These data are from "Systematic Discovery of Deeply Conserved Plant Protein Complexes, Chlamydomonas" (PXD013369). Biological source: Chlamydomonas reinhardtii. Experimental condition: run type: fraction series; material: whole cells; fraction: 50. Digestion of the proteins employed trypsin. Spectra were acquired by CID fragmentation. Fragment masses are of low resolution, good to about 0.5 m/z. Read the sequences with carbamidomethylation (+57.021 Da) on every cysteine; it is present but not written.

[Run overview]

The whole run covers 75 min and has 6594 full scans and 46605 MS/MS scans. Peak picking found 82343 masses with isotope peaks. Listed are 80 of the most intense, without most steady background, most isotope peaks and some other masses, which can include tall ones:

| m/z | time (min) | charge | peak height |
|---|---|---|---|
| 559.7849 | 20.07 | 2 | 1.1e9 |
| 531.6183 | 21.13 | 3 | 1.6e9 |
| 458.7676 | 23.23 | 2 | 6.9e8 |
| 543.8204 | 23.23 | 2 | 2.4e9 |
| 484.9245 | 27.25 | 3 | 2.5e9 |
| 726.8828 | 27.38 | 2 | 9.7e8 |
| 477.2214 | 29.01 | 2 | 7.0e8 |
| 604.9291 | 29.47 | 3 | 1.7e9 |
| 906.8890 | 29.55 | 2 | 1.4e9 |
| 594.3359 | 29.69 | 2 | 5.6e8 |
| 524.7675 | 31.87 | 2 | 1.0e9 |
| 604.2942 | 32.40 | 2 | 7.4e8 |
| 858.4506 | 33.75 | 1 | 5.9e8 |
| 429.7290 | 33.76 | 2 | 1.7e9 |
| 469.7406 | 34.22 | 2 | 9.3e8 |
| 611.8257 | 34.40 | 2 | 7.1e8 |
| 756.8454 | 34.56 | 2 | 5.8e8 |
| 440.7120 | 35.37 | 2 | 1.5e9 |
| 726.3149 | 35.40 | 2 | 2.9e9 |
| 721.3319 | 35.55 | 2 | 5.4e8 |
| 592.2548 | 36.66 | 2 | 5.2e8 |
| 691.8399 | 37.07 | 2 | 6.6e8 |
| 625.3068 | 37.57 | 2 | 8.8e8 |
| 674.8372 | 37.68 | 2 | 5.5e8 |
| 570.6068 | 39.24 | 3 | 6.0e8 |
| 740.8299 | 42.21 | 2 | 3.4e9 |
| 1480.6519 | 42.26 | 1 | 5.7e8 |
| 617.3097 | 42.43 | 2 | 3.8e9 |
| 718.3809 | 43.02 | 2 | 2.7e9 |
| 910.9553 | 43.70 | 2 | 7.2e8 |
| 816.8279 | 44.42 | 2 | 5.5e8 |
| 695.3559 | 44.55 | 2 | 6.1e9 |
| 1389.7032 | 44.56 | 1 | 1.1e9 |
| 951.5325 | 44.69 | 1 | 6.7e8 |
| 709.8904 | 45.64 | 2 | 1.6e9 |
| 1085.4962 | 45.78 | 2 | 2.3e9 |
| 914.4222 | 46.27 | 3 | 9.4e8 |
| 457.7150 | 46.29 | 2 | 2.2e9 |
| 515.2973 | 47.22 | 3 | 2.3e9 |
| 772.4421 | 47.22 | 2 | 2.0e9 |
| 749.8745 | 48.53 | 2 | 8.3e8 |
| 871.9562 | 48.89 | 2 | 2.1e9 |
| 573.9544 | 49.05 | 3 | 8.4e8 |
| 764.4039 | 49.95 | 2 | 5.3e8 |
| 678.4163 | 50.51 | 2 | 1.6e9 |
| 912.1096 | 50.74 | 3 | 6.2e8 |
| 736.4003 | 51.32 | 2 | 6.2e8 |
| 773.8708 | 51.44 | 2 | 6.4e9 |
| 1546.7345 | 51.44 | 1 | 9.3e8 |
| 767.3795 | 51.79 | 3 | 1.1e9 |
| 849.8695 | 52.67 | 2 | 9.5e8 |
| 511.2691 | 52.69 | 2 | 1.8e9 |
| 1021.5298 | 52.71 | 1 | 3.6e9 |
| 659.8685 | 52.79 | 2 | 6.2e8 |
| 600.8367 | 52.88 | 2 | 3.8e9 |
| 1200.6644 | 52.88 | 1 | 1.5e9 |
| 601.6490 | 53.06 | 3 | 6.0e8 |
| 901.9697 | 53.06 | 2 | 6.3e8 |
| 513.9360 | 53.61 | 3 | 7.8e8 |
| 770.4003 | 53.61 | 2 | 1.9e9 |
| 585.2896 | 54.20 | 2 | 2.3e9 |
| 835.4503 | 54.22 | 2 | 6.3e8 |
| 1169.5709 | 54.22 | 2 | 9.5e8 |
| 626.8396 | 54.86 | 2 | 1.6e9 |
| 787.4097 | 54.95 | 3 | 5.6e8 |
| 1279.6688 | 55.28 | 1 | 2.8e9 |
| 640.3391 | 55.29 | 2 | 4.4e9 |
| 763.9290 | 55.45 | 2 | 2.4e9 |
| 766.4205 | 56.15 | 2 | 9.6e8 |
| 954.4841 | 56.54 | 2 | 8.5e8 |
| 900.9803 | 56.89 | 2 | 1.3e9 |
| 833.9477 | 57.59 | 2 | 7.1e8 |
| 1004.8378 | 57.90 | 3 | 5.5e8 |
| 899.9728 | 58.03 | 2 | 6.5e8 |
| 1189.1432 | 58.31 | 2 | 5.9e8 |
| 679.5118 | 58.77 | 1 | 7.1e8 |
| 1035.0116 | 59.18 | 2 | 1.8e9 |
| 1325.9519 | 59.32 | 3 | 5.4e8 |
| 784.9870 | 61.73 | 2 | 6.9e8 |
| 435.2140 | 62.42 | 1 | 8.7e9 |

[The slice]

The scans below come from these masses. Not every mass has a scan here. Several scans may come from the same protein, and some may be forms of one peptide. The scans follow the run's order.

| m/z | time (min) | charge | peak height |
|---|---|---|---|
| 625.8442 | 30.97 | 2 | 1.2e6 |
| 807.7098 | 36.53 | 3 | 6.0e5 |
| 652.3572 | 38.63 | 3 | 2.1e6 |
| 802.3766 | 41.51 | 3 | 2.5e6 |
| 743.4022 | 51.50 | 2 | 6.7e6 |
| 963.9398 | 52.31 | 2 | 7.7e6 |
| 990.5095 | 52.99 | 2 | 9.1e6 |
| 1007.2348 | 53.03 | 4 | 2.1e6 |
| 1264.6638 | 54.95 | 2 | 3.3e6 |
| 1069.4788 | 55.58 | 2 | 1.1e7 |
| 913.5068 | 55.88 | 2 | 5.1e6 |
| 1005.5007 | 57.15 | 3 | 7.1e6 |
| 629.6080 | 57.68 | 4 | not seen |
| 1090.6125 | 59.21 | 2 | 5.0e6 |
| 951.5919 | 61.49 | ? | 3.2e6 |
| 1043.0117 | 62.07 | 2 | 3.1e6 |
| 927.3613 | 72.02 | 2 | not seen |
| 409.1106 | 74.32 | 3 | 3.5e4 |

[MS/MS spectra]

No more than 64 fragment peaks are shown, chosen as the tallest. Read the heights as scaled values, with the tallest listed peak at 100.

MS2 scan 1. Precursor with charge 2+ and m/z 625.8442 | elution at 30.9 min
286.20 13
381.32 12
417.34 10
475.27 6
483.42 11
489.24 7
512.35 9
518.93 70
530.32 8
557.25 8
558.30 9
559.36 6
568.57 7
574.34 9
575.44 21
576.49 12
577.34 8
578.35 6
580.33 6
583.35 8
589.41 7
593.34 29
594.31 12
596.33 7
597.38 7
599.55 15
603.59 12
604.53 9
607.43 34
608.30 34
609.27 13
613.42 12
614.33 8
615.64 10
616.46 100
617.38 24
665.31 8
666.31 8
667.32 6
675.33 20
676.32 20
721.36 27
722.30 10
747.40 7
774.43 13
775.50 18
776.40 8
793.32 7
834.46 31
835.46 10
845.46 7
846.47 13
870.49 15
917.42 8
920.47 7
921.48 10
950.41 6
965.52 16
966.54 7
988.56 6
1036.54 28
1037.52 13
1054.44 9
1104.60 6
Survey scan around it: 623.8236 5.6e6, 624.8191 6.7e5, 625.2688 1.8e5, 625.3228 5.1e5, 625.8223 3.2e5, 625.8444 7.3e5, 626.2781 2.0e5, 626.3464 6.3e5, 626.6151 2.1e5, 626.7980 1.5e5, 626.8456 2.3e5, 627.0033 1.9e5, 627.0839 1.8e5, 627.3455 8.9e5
Fragment annotation: [(381.32, "y_3 +AYK"), (593.34, "y_5 +PD"), (721.36, "y_6 +K"), (834.46, "y_7 +I"), (965.52, "y_8 +M"), (483.42, "y_8++"), (1036.54, "y_9 +A"), (518.93, "y_9++"), (575.44, "y_10++ +L"), (286.20, "b_3 +TLA"), (417.34, "b_4 +M"), (530.32, "b_5 +I"), (870.49, "b_8 +KPD"), (1104.60, "b_10 +AY"), (512.35, "b_5-H2O"), (616.46, "precursor-H2O++"), (594.31, "y_5 isotope"), (722.30, "y_6 isotope"), (835.46, "y_7 isotope"), (966.54, "y_8 isotope"), (1037.52, "y_9 isotope")]
Best hit: TLAMIKPDAYK, probability 99%
From: Nucleoside diphosphate kinase (CHLRE_12g558700v5, A8JGW5)

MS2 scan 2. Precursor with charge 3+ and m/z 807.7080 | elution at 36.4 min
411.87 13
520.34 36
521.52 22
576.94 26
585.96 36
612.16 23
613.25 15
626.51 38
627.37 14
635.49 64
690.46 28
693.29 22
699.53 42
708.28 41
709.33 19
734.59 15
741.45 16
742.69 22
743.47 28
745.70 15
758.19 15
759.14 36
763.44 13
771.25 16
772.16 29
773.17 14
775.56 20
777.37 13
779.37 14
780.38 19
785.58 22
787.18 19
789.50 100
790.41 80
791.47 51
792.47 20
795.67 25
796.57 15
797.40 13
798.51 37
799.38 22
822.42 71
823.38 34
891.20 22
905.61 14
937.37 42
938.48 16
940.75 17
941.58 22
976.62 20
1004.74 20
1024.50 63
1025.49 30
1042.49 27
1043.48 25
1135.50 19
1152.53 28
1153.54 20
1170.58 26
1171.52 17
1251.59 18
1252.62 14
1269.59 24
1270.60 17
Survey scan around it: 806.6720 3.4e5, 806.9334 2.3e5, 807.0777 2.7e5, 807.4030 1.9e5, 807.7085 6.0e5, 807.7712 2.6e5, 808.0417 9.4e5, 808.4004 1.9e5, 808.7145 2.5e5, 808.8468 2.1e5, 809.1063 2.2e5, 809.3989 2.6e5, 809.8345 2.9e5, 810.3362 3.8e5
Fragment annotation: [(612.16, "y_7"), (822.42, "y_9 +PI"), (411.87, "y_9++"), (937.37, "y_10 +D"), (1024.50, "y_11 +S"), (576.94, "y_12++ +Q"), (1251.59, "y_13 +V"), (626.51, "y_13++"), (1042.49, "b_9"), (1170.58, "b_10 +Q"), (585.96, "b_10++"), (1269.59, "b_11 +V"), (635.49, "b_11++"), (699.53, "b_12++ +Q"), (905.61, "b_16++"), (976.62, "b_18++ +AA"), (1135.50, "y_12-NH3"), (690.46, "y_14++ or b_12-H2O++"), (1152.53, "y_12 or b_10-H2O"), (823.38, "y_9 isotope"), (938.48, "y_10 isotope"), (1025.49, "y_11 isotope"), (1171.52, "b_10 isotope"), (1252.62, "y_13 isotope"), (1270.60, "b_11 isotope")]
Best hit: SQSHM[Oxidation]LENVQVQSDPIAAADGAH, probability 90%
From: UDP-glucose 6-dehydrogenase (CHLRE_06g278185v5, A8J914)

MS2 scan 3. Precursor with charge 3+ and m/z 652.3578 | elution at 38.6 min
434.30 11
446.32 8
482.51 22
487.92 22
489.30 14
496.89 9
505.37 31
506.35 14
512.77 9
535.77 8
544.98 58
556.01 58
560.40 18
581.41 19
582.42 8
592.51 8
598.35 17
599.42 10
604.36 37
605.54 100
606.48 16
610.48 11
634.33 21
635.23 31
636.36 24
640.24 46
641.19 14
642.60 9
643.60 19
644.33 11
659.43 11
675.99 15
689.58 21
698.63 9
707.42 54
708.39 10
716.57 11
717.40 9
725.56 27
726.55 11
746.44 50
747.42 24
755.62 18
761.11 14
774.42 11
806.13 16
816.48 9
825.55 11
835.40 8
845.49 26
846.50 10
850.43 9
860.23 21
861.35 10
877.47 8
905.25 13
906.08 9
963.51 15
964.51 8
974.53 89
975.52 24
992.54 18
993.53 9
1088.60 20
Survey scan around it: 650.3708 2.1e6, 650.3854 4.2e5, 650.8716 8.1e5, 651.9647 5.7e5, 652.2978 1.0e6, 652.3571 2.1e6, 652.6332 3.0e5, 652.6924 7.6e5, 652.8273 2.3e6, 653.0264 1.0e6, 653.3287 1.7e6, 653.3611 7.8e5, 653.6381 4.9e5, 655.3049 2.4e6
Fragment annotation: [(446.32, "y_4"), (560.40, "y_5 +N"), (659.43, "y_6 +V"), (746.44, "y_7 +S"), (992.54, "y_9 +FV"), (496.89, "y_9++"), (850.43, "b_8"), (963.51, "b_9 +I"), (482.51, "b_9++"), (556.01, "b_10++ +F"), (605.54, "b_11++ +V"), (698.63, "b_13++ +SV"), (755.62, "b_14++ +N"), (806.13, "b_15++ +T"), (845.49, "y_8 or y_16++"), (905.25, "b_17++ or y_17-H2O++"), (747.42, "y_7 isotope"), (964.51, "b_9 isotope"), (993.53, "y_9 isotope")]
Best hit: KHVGEADIIFVSVNTPTK, probability 99%
From: UDP-glucose 6-dehydrogenase (CHLRE_06g278185v5, A8J914)

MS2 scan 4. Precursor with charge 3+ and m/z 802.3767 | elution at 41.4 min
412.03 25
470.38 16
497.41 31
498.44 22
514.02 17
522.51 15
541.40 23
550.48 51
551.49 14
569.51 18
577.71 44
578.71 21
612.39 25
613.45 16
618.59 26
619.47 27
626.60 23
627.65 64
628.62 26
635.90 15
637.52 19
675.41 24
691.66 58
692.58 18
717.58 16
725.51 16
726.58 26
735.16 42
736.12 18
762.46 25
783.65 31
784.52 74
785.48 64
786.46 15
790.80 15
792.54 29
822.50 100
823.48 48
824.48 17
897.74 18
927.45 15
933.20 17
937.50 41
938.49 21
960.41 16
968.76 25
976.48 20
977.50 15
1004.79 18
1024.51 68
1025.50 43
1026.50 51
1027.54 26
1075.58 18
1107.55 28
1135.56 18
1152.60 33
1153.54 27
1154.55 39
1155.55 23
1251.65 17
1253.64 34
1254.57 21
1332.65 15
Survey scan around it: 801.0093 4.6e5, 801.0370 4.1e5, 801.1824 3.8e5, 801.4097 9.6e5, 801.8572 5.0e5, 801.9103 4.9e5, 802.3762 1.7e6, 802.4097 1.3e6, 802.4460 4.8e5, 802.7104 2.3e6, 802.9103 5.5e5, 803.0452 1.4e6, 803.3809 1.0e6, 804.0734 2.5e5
Against scan 2, the neutral mass is about 15.99 Da lighter. The peaks in common include scan 2's y_7, y_9, y_10, y_11, y_13 and y_13++. Moved by the same mass, divided by the ion's charge: scan 2's b_9 to 1026.50, b_10 to 1154.55, b_10++ to 577.71, b_11 to 1253.64, b_11++ to 627.65.
Fragment annotation: [(470.38, "y_5"), (541.40, "y_6 +A"), (612.39, "y_7 +A"), (725.51, "y_8 +I"), (822.50, "y_9 +P"), (937.50, "y_10 +D"), (1024.51, "y_11 +S"), (1152.60, "y_12 +Q"), (1251.65, "y_13 +V"), (626.60, "y_13++"), (927.45, "b_8"), (1026.50, "b_9 +V"), (514.02, "b_9++"), (1154.55, "b_10 +Q"), (577.71, "b_10++"), (1253.64, "b_11 +V"), (627.65, "b_11++"), (691.66, "b_12++ +Q"), (735.16, "b_13++ +S"), (792.54, "b_14++ +D"), (897.74, "b_16++ +PI"), (933.20, "b_17++ +A"), (968.76, "b_18++ +A"), (1135.56, "y_12-NH3"), (823.48, "y_9 isotope"), (938.49, "y_10 isotope"), (1025.50, "y_11 isotope"), (1027.54, "b_9 isotope"), (1153.54, "y_12 isotope"), (1155.55, "b_10 isotope"), (1254.57, "b_11 isotope")]
Best hit: SQSHMLENVQVQSDPIAAADGAH, probability 99%
From: UDP-glucose 6-dehydrogenase (CHLRE_06g278185v5, A8J914)

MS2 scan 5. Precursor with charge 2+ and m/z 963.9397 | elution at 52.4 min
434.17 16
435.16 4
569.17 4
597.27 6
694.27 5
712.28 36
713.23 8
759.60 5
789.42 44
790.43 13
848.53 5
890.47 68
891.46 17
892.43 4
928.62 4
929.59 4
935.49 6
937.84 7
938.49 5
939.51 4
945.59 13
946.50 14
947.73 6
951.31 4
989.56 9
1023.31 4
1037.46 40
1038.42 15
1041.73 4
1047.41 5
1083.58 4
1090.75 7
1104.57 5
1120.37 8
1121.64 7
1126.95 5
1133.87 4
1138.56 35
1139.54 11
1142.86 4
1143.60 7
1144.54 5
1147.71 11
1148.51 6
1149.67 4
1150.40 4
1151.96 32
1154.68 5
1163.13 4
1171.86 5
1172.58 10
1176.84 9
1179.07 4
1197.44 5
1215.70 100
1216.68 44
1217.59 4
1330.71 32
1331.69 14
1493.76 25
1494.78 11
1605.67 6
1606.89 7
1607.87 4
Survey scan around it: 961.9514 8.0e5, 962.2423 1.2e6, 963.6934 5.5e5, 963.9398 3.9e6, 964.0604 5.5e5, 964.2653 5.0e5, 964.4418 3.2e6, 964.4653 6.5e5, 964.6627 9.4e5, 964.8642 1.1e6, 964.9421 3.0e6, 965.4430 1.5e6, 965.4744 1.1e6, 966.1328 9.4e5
Fragment annotation: [(789.42, "y_6"), (890.47, "y_7 +T"), (989.56, "y_8 +V"), (1215.70, "y_10 +PE"), (1330.71, "y_11 +D"), (1493.76, "y_12 +Y"), (1606.89, "y_13 +I"), (434.17, "b_3 +CCI"), (597.27, "b_4 +Y"), (712.28, "b_5 +D"), (938.49, "b_7 +PE"), (1037.46, "b_8 +V"), (1138.56, "b_9 +T"), (1605.67, "b_13"), (694.27, "b_5-H2O"), (1120.37, "b_9-H2O"), (569.17, "a_4"), (713.23, "b_5 isotope"), (790.43, "y_6 isotope"), (891.46, "y_7 isotope"), (939.51, "b_7 isotope"), (1038.42, "b_8 isotope"), (1139.54, "b_9 isotope"), (1216.68, "y_10 isotope"), (1331.69, "y_11 isotope"), (1494.78, "y_12 isotope"), (1607.87, "y_13 isotope")]
Best hit: CCIYDPEVTPEQIFR, probability 99%
From: UDP-glucose 6-dehydrogenase (CHLRE_06g278185v5, A8J914)

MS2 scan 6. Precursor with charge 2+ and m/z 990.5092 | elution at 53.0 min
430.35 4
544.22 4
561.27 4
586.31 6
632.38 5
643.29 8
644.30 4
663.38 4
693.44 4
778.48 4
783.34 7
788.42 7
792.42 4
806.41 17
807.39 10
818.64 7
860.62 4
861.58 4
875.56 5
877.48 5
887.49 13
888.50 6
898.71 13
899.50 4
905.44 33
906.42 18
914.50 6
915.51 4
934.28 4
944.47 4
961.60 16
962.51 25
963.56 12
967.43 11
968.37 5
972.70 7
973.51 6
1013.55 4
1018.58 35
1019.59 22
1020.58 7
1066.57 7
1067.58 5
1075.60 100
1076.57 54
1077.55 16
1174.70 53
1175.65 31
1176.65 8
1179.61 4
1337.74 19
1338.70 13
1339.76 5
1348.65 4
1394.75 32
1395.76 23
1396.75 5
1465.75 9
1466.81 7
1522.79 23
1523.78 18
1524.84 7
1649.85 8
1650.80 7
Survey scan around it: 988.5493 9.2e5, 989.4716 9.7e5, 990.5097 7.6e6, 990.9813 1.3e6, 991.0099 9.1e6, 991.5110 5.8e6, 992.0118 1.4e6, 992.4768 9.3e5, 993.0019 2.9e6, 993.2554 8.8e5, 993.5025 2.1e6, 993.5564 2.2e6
Fragment annotation: [(430.35, "y_4"), (561.27, "y_5 +M"), (632.38, "y_6 +A"), (961.60, "y_9 +PTM"), (1018.58, "y_10 +G"), (1075.60, "y_11 +G"), (1174.70, "y_12 +V"), (1337.74, "y_13 +Y"), (1394.75, "y_14 +G"), (1465.75, "y_15 +A"), (1522.79, "y_16 +G"), (818.64, "y_17++ +I"), (898.71, "y_18++ +C"), (586.31, "b_6"), (643.29, "b_7 +G"), (806.41, "b_8 +Y"), (905.44, "b_9 +V"), (962.51, "b_10 +G"), (1348.65, "b_14"), (1649.85, "b_17 +AMV"), (788.42, "b_8-H2O"), (887.49, "b_9-H2O"), (778.48, "a_8"), (877.48, "a_9"), (644.30, "b_7 isotope"), (807.39, "b_8 isotope"), (906.42, "b_9 isotope"), (963.56, "b_10 isotope"), (1076.57, "y_11 isotope"), (1175.65, "y_12 isotope"), (1338.70, "y_13 isotope"), (1395.76, "y_14 isotope"), (1466.81, "y_15 isotope"), (1523.78, "y_16 isotope"), (1650.80, "b_17 isotope")]
Best hit: IACIGAGYVGGPTMAMVALK, probability 99%
From: UDP-glucose 6-dehydrogenase (CHLRE_06g278185v5, A8J914)

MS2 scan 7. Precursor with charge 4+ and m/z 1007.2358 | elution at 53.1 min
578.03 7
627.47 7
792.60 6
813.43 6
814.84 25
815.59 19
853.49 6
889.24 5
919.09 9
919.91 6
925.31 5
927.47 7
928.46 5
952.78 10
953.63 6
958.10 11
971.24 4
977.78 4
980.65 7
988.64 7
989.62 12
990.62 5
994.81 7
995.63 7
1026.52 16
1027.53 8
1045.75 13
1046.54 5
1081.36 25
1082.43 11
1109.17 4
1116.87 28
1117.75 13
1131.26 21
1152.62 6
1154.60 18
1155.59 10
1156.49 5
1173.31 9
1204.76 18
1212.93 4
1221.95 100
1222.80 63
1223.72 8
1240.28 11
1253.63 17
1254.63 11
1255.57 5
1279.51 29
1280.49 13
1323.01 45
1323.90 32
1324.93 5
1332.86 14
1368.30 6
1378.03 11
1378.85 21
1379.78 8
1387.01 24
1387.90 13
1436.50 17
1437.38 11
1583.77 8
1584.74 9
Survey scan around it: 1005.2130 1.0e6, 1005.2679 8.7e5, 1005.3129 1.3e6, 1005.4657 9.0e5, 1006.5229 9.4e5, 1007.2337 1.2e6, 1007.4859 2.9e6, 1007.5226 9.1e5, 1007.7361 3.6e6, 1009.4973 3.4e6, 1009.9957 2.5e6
Fragment annotation: [(952.78, "y_16++"), (1045.75, "y_18++ +AD"), (1173.31, "y_21++ +IAA"), (1221.95, "y_22++ +P"), (1279.51, "y_23++ +D"), (1323.01, "y_24++ +S"), (1387.01, "y_25++ +Q"), (1436.50, "y_26++ +V"), (958.10, "y_26+++"), (813.43, "b_7"), (927.47, "b_8 +N"), (1026.52, "b_9 +V"), (1154.60, "b_10 +Q"), (578.03, "b_10++"), (1253.63, "b_11 +V"), (627.47, "b_11++"), (1583.77, "b_14 +QSD"), (792.60, "b_14++"), (1081.36, "y_19++ or b_21-H2O++"), (1116.87, "y_20++ or b_22-H2O++"), (928.46, "b_8 isotope"), (1027.53, "b_9 isotope"), (1155.59, "b_10 isotope"), (1254.63, "b_11 isotope"), (1584.74, "b_14 isotope")]
Best hit: SQSHMLENVQVQSDPIAAADGAHAICVLTEWDEFKK picked at isotope +1, probability 90%
From: UDP-glucose 6-dehydrogenase (CHLRE_06g278185v5, A8J914)

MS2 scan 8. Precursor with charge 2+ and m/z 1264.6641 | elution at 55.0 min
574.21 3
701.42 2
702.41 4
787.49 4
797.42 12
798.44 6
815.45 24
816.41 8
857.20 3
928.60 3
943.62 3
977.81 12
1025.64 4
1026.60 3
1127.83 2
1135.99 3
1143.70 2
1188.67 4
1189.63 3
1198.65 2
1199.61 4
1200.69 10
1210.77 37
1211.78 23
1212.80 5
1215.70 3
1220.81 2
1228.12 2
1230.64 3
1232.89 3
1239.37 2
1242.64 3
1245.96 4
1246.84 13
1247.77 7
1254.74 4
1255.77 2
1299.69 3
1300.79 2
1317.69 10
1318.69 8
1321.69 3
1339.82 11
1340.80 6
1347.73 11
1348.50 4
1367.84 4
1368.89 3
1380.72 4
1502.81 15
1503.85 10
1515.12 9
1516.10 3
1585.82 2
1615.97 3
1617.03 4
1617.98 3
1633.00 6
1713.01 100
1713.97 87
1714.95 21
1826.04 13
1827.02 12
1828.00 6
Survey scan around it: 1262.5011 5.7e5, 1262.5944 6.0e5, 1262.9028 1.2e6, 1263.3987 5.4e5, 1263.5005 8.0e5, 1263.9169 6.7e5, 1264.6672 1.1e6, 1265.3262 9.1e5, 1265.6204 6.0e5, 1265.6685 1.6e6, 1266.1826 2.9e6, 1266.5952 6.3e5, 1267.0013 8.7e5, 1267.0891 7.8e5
Fragment annotation: [(701.42, "y_6"), (943.62, "y_8 +LE"), (1210.77, "y_11 +PGL"), (1339.82, "y_12 +E"), (1502.81, "y_13 +Y"), (1615.97, "y_14 +I"), (1713.01, "y_15 +P"), (857.20, "y_15++"), (1826.04, "y_16 +L"), (977.81, "y_17++ +K"), (574.21, "b_5"), (702.41, "b_6 +K"), (815.45, "b_7 +L"), (1025.64, "b_9 +PI"), (1188.67, "b_10 +Y"), (1317.69, "b_11 +E"), (1827.02, "b_16"), (1321.69, "y_12-H2O"), (797.42, "b_7-H2O"), (1299.69, "b_11-H2O"), (787.49, "a_7"), (816.41, "b_7 isotope"), (1026.60, "b_9 isotope"), (1189.63, "b_10 isotope"), (1211.78, "y_11 isotope"), (1318.69, "b_11 isotope"), (1340.80, "y_12 isotope"), (1503.85, "y_13 isotope"), (1713.97, "y_15 isotope"), (1828.00, "b_16 isotope")]
Best hit: AWNSDKLPIYEPGLLEVVQEAR picked at isotope +1, probability 90%
From: UDP-glucose 6-dehydrogenase (CHLRE_06g278185v5, A8J914)

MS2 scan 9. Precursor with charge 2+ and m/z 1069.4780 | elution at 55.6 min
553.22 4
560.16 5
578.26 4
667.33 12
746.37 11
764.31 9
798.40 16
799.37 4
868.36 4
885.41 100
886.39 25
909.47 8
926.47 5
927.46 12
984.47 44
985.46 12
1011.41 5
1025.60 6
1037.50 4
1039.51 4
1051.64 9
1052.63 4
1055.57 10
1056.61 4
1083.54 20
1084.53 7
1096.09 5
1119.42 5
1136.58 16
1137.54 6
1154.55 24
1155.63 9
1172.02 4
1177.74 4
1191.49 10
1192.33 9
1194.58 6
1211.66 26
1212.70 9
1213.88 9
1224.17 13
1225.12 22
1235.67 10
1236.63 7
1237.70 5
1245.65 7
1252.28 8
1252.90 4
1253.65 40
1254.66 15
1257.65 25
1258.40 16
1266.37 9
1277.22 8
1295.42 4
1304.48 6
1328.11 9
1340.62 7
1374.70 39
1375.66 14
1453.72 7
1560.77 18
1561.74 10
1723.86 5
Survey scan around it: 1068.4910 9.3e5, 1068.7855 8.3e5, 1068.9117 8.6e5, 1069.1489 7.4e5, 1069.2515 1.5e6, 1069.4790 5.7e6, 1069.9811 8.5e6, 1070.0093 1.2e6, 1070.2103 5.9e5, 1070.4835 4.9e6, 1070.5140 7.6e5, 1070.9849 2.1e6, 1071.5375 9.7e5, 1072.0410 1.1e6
Fragment annotation: [(553.22, "y_4"), (667.33, "y_5 +N"), (798.40, "y_6 +M"), (885.41, "y_7 +S"), (984.47, "y_8 +V"), (1083.54, "y_9 +V"), (1211.66, "y_10 +Q"), (1374.70, "y_11 +Y"), (1560.77, "y_12 +W"), (1723.86, "y_13 +Y"), (578.26, "b_5"), (764.31, "b_6 +W"), (927.46, "b_7 +Y"), (1055.57, "b_8 +Q"), (1154.55, "b_9 +V"), (1253.65, "b_10 +V"), (1340.62, "b_11 +S"), (868.36, "y_7-NH3"), (1194.58, "y_10-NH3"), (560.16, "b_5-H2O"), (746.37, "b_6-H2O"), (909.47, "b_7-H2O"), (1037.50, "b_8-H2O"), (1136.58, "b_9-H2O"), (1235.67, "b_10-H2O"), (1453.72, "b_12-H2O"), (799.37, "y_6 isotope"), (886.39, "y_7 isotope"), (985.46, "y_8 isotope"), (1056.61, "b_8 isotope"), (1084.53, "y_9 isotope"), (1155.63, "b_9 isotope"), (1212.70, "y_10 isotope"), (1254.66, "b_10 isotope"), (1375.66, "y_11 isotope"), (1561.74, "y_12 isotope")]
Best hit: EVADYWYQVVSMNDYQK, probability 99%
From: UDP-glucose 6-dehydrogenase (CHLRE_06g278185v5, A8J914)

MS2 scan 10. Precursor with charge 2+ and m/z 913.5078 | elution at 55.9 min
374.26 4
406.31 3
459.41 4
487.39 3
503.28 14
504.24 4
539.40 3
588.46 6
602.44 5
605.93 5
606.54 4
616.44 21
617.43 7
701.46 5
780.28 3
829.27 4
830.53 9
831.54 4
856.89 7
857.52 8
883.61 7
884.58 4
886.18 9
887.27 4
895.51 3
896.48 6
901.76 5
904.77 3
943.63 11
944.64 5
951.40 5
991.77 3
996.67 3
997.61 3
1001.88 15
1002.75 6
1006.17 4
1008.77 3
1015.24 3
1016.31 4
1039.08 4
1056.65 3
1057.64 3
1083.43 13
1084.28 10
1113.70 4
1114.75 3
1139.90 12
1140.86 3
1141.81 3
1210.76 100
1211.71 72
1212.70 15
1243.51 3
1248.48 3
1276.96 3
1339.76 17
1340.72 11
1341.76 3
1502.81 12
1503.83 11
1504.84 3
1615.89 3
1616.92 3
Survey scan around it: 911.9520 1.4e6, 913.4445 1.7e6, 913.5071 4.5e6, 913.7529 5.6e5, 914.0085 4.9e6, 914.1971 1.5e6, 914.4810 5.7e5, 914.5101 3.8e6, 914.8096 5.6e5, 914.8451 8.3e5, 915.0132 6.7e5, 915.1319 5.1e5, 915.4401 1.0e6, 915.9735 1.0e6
Fragment annotation: [(503.28, "y_4"), (602.44, "y_5 +V"), (701.46, "y_6 +V"), (830.53, "y_7 +E"), (943.63, "y_8 +L"), (1056.65, "y_9 +L"), (1113.70, "y_10 +G"), (1210.76, "y_11 +P"), (605.93, "y_11++"), (1339.76, "y_12 +E"), (1502.81, "y_13 +Y"), (1615.89, "y_14 +I"), (487.39, "b_4"), (616.44, "b_5 +E"), (883.61, "b_8 +PGL"), (996.67, "b_9 +L"), (459.41, "a_4"), (588.46, "a_5"), (904.77, "precursor-H2O++"), (504.24, "y_4 isotope"), (617.43, "b_5 isotope"), (831.54, "y_7 isotope"), (884.58, "b_8 isotope"), (944.64, "y_8 isotope"), (1114.75, "y_10 isotope"), (1211.71, "y_11 isotope"), (1340.72, "y_12 isotope"), (1503.83, "y_13 isotope"), (1616.92, "y_14 isotope")]
Best hit: LPIYEPGLLEVVQEAR, probability 99%
From: UDP-glucose 6-dehydrogenase (CHLRE_06g278185v5, A8J914)

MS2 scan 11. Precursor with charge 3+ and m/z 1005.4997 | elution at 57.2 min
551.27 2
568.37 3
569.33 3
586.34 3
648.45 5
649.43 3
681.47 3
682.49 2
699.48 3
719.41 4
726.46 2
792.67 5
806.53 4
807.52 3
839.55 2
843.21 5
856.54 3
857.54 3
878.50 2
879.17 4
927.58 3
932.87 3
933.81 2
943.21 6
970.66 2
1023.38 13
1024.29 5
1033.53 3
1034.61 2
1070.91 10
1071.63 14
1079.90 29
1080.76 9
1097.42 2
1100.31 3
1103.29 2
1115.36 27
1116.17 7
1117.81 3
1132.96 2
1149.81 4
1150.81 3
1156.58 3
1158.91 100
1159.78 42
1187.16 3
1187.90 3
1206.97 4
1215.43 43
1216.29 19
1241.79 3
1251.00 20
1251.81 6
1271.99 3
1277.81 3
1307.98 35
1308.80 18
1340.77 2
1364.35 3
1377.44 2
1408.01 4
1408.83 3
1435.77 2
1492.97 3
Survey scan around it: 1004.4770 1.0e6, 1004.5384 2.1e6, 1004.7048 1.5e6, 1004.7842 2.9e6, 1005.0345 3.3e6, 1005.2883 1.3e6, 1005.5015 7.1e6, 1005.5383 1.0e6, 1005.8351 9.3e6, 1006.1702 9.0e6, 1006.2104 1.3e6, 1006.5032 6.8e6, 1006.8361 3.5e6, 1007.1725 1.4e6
Fragment annotation: [(648.45, "y_6"), (719.41, "y_7 +A"), (856.54, "y_8 +H"), (927.58, "y_9 +A"), (1340.77, "y_13"), (1023.38, "y_20++"), (1115.36, "y_22++ +AL"), (1158.91, "y_23++ +S"), (1215.43, "y_24++ +I"), (1251.00, "y_25++ +A"), (1307.98, "y_26++ +N"), (1364.35, "y_27++ +I"), (586.34, "b_6"), (699.48, "b_7 +I"), (857.54, "b_9 +SA"), (970.66, "b_10 +L"), (568.37, "b_6-H2O"), (569.33, "b_6-NH3"), (681.47, "b_7-H2O"), (1079.90, "y_21++ or b_22++")]
Best hit: ISSINAISALCEATGADVSQVAHAIGTDSR, probability 99%
From: UDP-glucose 6-dehydrogenase (CHLRE_06g278185v5, A8J914)

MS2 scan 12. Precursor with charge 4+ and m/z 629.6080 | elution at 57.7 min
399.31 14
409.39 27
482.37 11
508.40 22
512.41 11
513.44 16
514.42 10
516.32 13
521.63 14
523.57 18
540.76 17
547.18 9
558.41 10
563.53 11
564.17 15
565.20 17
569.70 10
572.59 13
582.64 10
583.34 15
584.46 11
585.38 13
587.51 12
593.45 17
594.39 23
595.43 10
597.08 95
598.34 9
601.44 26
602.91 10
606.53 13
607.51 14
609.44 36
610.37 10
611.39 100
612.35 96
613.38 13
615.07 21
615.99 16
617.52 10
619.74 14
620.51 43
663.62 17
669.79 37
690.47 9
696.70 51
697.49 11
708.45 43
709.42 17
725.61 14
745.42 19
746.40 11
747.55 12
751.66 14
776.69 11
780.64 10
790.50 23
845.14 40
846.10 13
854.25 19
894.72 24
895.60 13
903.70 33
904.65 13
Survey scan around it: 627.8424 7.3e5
Fragment annotation: [(409.39, "y_3 +FSR"), (508.40, "y_4 +V"), (609.44, "y_5 +T"), (708.45, "y_6 +V"), (606.53, "y_11++"), (725.61, "b_12++"), (854.25, "b_15++ +LGS"), (903.70, "b_16++ +V"), (669.79, "b_18+++ +VT"), (690.47, "y_6-H2O"), (790.50, "y_7-NH3"), (845.14, "b_15-H2O++"), (894.72, "y_8 or b_16-H2O++"), (610.37, "y_5 isotope"), (709.42, "y_6 isotope")]
Best hit: TKYEELKPSLLFLGSVVTVFSR picked at isotope +2, probability 99%
From: Nucleoside diphosphate kinase (CHLRE_12g558700v5, A8JGW5)

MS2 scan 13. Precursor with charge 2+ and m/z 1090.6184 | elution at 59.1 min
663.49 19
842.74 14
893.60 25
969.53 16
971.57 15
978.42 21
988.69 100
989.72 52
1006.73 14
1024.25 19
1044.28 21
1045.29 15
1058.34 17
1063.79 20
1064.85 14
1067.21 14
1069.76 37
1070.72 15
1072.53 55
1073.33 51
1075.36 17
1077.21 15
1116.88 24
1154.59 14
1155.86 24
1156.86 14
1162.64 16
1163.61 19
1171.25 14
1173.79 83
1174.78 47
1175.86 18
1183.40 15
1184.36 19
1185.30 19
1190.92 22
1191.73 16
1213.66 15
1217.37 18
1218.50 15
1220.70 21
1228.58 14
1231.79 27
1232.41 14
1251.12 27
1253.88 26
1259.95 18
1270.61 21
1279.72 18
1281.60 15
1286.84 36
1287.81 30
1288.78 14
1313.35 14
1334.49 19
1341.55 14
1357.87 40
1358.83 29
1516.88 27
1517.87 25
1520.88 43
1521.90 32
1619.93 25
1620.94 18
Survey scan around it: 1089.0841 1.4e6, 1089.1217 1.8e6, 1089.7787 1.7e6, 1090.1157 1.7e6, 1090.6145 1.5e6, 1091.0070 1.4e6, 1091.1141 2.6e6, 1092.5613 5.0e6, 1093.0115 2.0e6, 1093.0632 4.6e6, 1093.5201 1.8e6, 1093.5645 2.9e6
Fragment annotation: [(663.49, "y_5"), (988.69, "y_8 +PLD"), (1173.79, "y_10 +GK"), (1286.84, "y_11 +L"), (1357.87, "y_12 +A"), (1520.88, "y_13 +Y"), (1619.93, "y_14 +V"), (893.60, "b_8"), (1006.73, "b_9 +L"), (1063.79, "b_10 +G"), (1516.88, "b_14"), (971.57, "y_8-NH3"), (989.72, "y_8 isotope"), (1064.85, "b_10 isotope"), (1174.78, "y_10 isotope"), (1287.81, "y_11 isotope"), (1358.83, "y_12 isotope"), (1517.87, "b_14 isotope"), (1521.90, "y_13 isotope"), (1620.94, "y_14 isotope")]
Best hit: EIGFIVYALGKPLDQFLQK picked at isotope +1, probability 99%
From: UDP-glucose 6-dehydrogenase (CHLRE_06g278185v5, A8J914)

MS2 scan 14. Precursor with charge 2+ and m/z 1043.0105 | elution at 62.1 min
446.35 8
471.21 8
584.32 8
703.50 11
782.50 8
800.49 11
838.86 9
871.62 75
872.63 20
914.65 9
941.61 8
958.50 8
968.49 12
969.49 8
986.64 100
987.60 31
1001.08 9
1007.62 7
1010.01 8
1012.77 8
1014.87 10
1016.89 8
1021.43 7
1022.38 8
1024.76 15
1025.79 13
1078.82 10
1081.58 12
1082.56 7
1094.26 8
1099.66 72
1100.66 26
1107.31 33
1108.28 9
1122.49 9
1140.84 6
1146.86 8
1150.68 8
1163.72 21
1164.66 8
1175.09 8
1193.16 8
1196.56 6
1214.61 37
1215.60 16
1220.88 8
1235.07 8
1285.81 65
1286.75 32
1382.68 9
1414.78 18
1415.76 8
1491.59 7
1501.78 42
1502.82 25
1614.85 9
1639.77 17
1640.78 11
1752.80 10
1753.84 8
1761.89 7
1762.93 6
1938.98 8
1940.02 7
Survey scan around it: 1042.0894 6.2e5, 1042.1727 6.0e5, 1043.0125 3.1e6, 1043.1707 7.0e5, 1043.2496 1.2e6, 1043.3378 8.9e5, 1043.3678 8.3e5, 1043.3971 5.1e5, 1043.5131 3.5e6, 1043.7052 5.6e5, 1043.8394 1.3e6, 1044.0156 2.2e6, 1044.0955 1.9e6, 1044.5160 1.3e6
Fragment annotation: [(446.35, "y_3 +LWK"), (703.50, "y_6 +SGI"), (871.62, "y_8 +PA"), (986.64, "y_9 +D"), (1099.66, "y_10 +L"), (1285.81, "y_11 +W"), (1414.78, "y_12 +E"), (1501.78, "y_13 +S"), (1614.85, "y_14 +I"), (1761.89, "y_15 +F"), (471.21, "b_3 +YCF"), (584.32, "b_4 +I"), (800.49, "b_6 +SE"), (1214.61, "b_9 +WLD"), (1382.68, "b_11 +PA"), (1639.77, "b_14 +SGI"), (1752.80, "b_15 +L"), (1938.98, "b_16 +W"), (782.50, "b_6-H2O"), (968.49, "b_7-H2O"), (1081.58, "b_8-H2O"), (1196.56, "b_9-H2O"), (958.50, "a_7"), (872.63, "y_8 isotope"), (987.60, "y_9 isotope"), (1082.56, "b_8-H2O isotope"), (1100.66, "y_10 isotope"), (1215.60, "b_9 isotope"), (1286.75, "y_11 isotope"), (1415.76, "y_12 isotope"), (1502.82, "y_13 isotope"), (1640.78, "b_14 isotope"), (1753.84, "b_15 isotope"), (1762.93, "y_15 isotope"), (1940.02, "b_16 isotope")]
Best hit: YCFISEWLDPASGILWK, probability 99%
From: Nucleoside diphosphate kinase (CHLRE_12g558700v5, A8JGW5)

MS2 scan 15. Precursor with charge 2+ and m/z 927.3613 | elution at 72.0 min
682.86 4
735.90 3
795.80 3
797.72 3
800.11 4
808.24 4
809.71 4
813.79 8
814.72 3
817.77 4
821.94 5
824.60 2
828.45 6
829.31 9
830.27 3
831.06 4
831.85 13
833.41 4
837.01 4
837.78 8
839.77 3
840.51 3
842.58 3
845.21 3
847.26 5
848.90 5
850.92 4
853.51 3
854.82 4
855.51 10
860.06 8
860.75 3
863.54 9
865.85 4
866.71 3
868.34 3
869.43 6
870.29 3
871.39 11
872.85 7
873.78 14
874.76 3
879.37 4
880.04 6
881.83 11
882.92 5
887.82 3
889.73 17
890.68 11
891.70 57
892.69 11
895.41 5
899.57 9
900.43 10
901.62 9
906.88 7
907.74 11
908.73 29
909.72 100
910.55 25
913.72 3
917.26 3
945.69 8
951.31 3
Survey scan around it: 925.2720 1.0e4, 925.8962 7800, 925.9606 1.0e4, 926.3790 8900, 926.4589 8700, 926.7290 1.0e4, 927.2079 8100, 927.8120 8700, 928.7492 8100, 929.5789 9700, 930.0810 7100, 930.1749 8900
Fragment annotation: none made
Best hit: unidentified

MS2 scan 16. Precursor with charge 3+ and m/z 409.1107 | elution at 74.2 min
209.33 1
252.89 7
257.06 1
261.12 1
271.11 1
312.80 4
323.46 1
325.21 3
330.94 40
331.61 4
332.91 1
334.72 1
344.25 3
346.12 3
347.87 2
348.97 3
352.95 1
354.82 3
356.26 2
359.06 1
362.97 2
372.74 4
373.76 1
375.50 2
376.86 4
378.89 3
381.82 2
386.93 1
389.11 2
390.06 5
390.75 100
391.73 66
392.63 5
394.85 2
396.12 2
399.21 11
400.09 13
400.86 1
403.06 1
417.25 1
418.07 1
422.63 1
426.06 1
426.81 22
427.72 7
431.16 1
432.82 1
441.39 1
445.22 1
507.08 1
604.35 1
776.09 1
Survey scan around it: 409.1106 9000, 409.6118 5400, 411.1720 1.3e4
Fragment annotation: none made
Best hit: not identified

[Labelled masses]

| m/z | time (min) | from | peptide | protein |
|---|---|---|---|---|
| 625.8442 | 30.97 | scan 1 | TLAMIKPDAYK | Nucleoside diphosphate kinase (A8JGW5) |
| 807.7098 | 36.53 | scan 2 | SQSHM[Oxidation]LENVQVQSDPIAAADGAH | UDP-glucose 6-dehydrogenase (A8J914) |
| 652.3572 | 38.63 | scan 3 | KHVGEADIIFVSVNTPTK | UDP-glucose 6-dehydrogenase (A8J914) |
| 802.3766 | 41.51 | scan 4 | SQSHMLENVQVQSDPIAAADGAH | UDP-glucose 6-dehydrogenase (A8J914) |
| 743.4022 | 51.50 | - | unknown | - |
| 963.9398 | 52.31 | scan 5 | CCIYDPEVTPEQIFR | UDP-glucose 6-dehydrogenase (A8J914) |
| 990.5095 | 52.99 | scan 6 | IACIGAGYVGGPTMAMVALK | UDP-glucose 6-dehydrogenase (A8J914) |
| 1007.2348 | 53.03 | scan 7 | SQSHMLENVQVQSDPIAAADGAHAICVLTEWDEFKK picked at isotope +1 | UDP-glucose 6-dehydrogenase (A8J914) |
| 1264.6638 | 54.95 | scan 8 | AWNSDKLPIYEPGLLEVVQEAR picked at isotope +1 | UDP-glucose 6-dehydrogenase (A8J914) |
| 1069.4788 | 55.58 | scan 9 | EVADYWYQVVSMNDYQK | UDP-glucose 6-dehydrogenase (A8J914) |
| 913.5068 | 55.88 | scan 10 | LPIYEPGLLEVVQEAR | UDP-glucose 6-dehydrogenase (A8J914) |
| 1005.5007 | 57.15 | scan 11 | ISSINAISALCEATGADVSQVAHAIGTDSR | UDP-glucose 6-dehydrogenase (A8J914) |
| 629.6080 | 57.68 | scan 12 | TKYEELKPSLLFLGSVVTVFSR picked at isotope +2 | Nucleoside diphosphate kinase (A8JGW5) |
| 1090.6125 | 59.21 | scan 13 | EIGFIVYALGKPLDQFLQK picked at isotope +1 | UDP-glucose 6-dehydrogenase (A8J914) |
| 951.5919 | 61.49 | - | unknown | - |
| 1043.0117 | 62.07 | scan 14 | YCFISEWLDPASGILWK | Nucleoside diphosphate kinase (A8JGW5) |
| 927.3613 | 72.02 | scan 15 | unknown | - |
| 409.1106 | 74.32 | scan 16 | unknown | - |

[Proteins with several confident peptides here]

- Scans 1, 12 and 14: 3 peptides of Nucleoside diphosphate kinase (CHLRE_12g558700v5, A8JGW5). These scans cover residues 7-23, 50-71 and 94-104 of its 380 residues.
- Scans 2, 3, 4, 5, 6, 7, 8, 9, 10, 11 and 13: 10 peptides of UDP-glucose 6-dehydrogenase (CHLRE_06g278185v5, A8J914). These scans cover residues 3-22, 40-61, 73-90, 228-257, 292-308, 361-375, 392-427 and 457-475 of its 478 residues.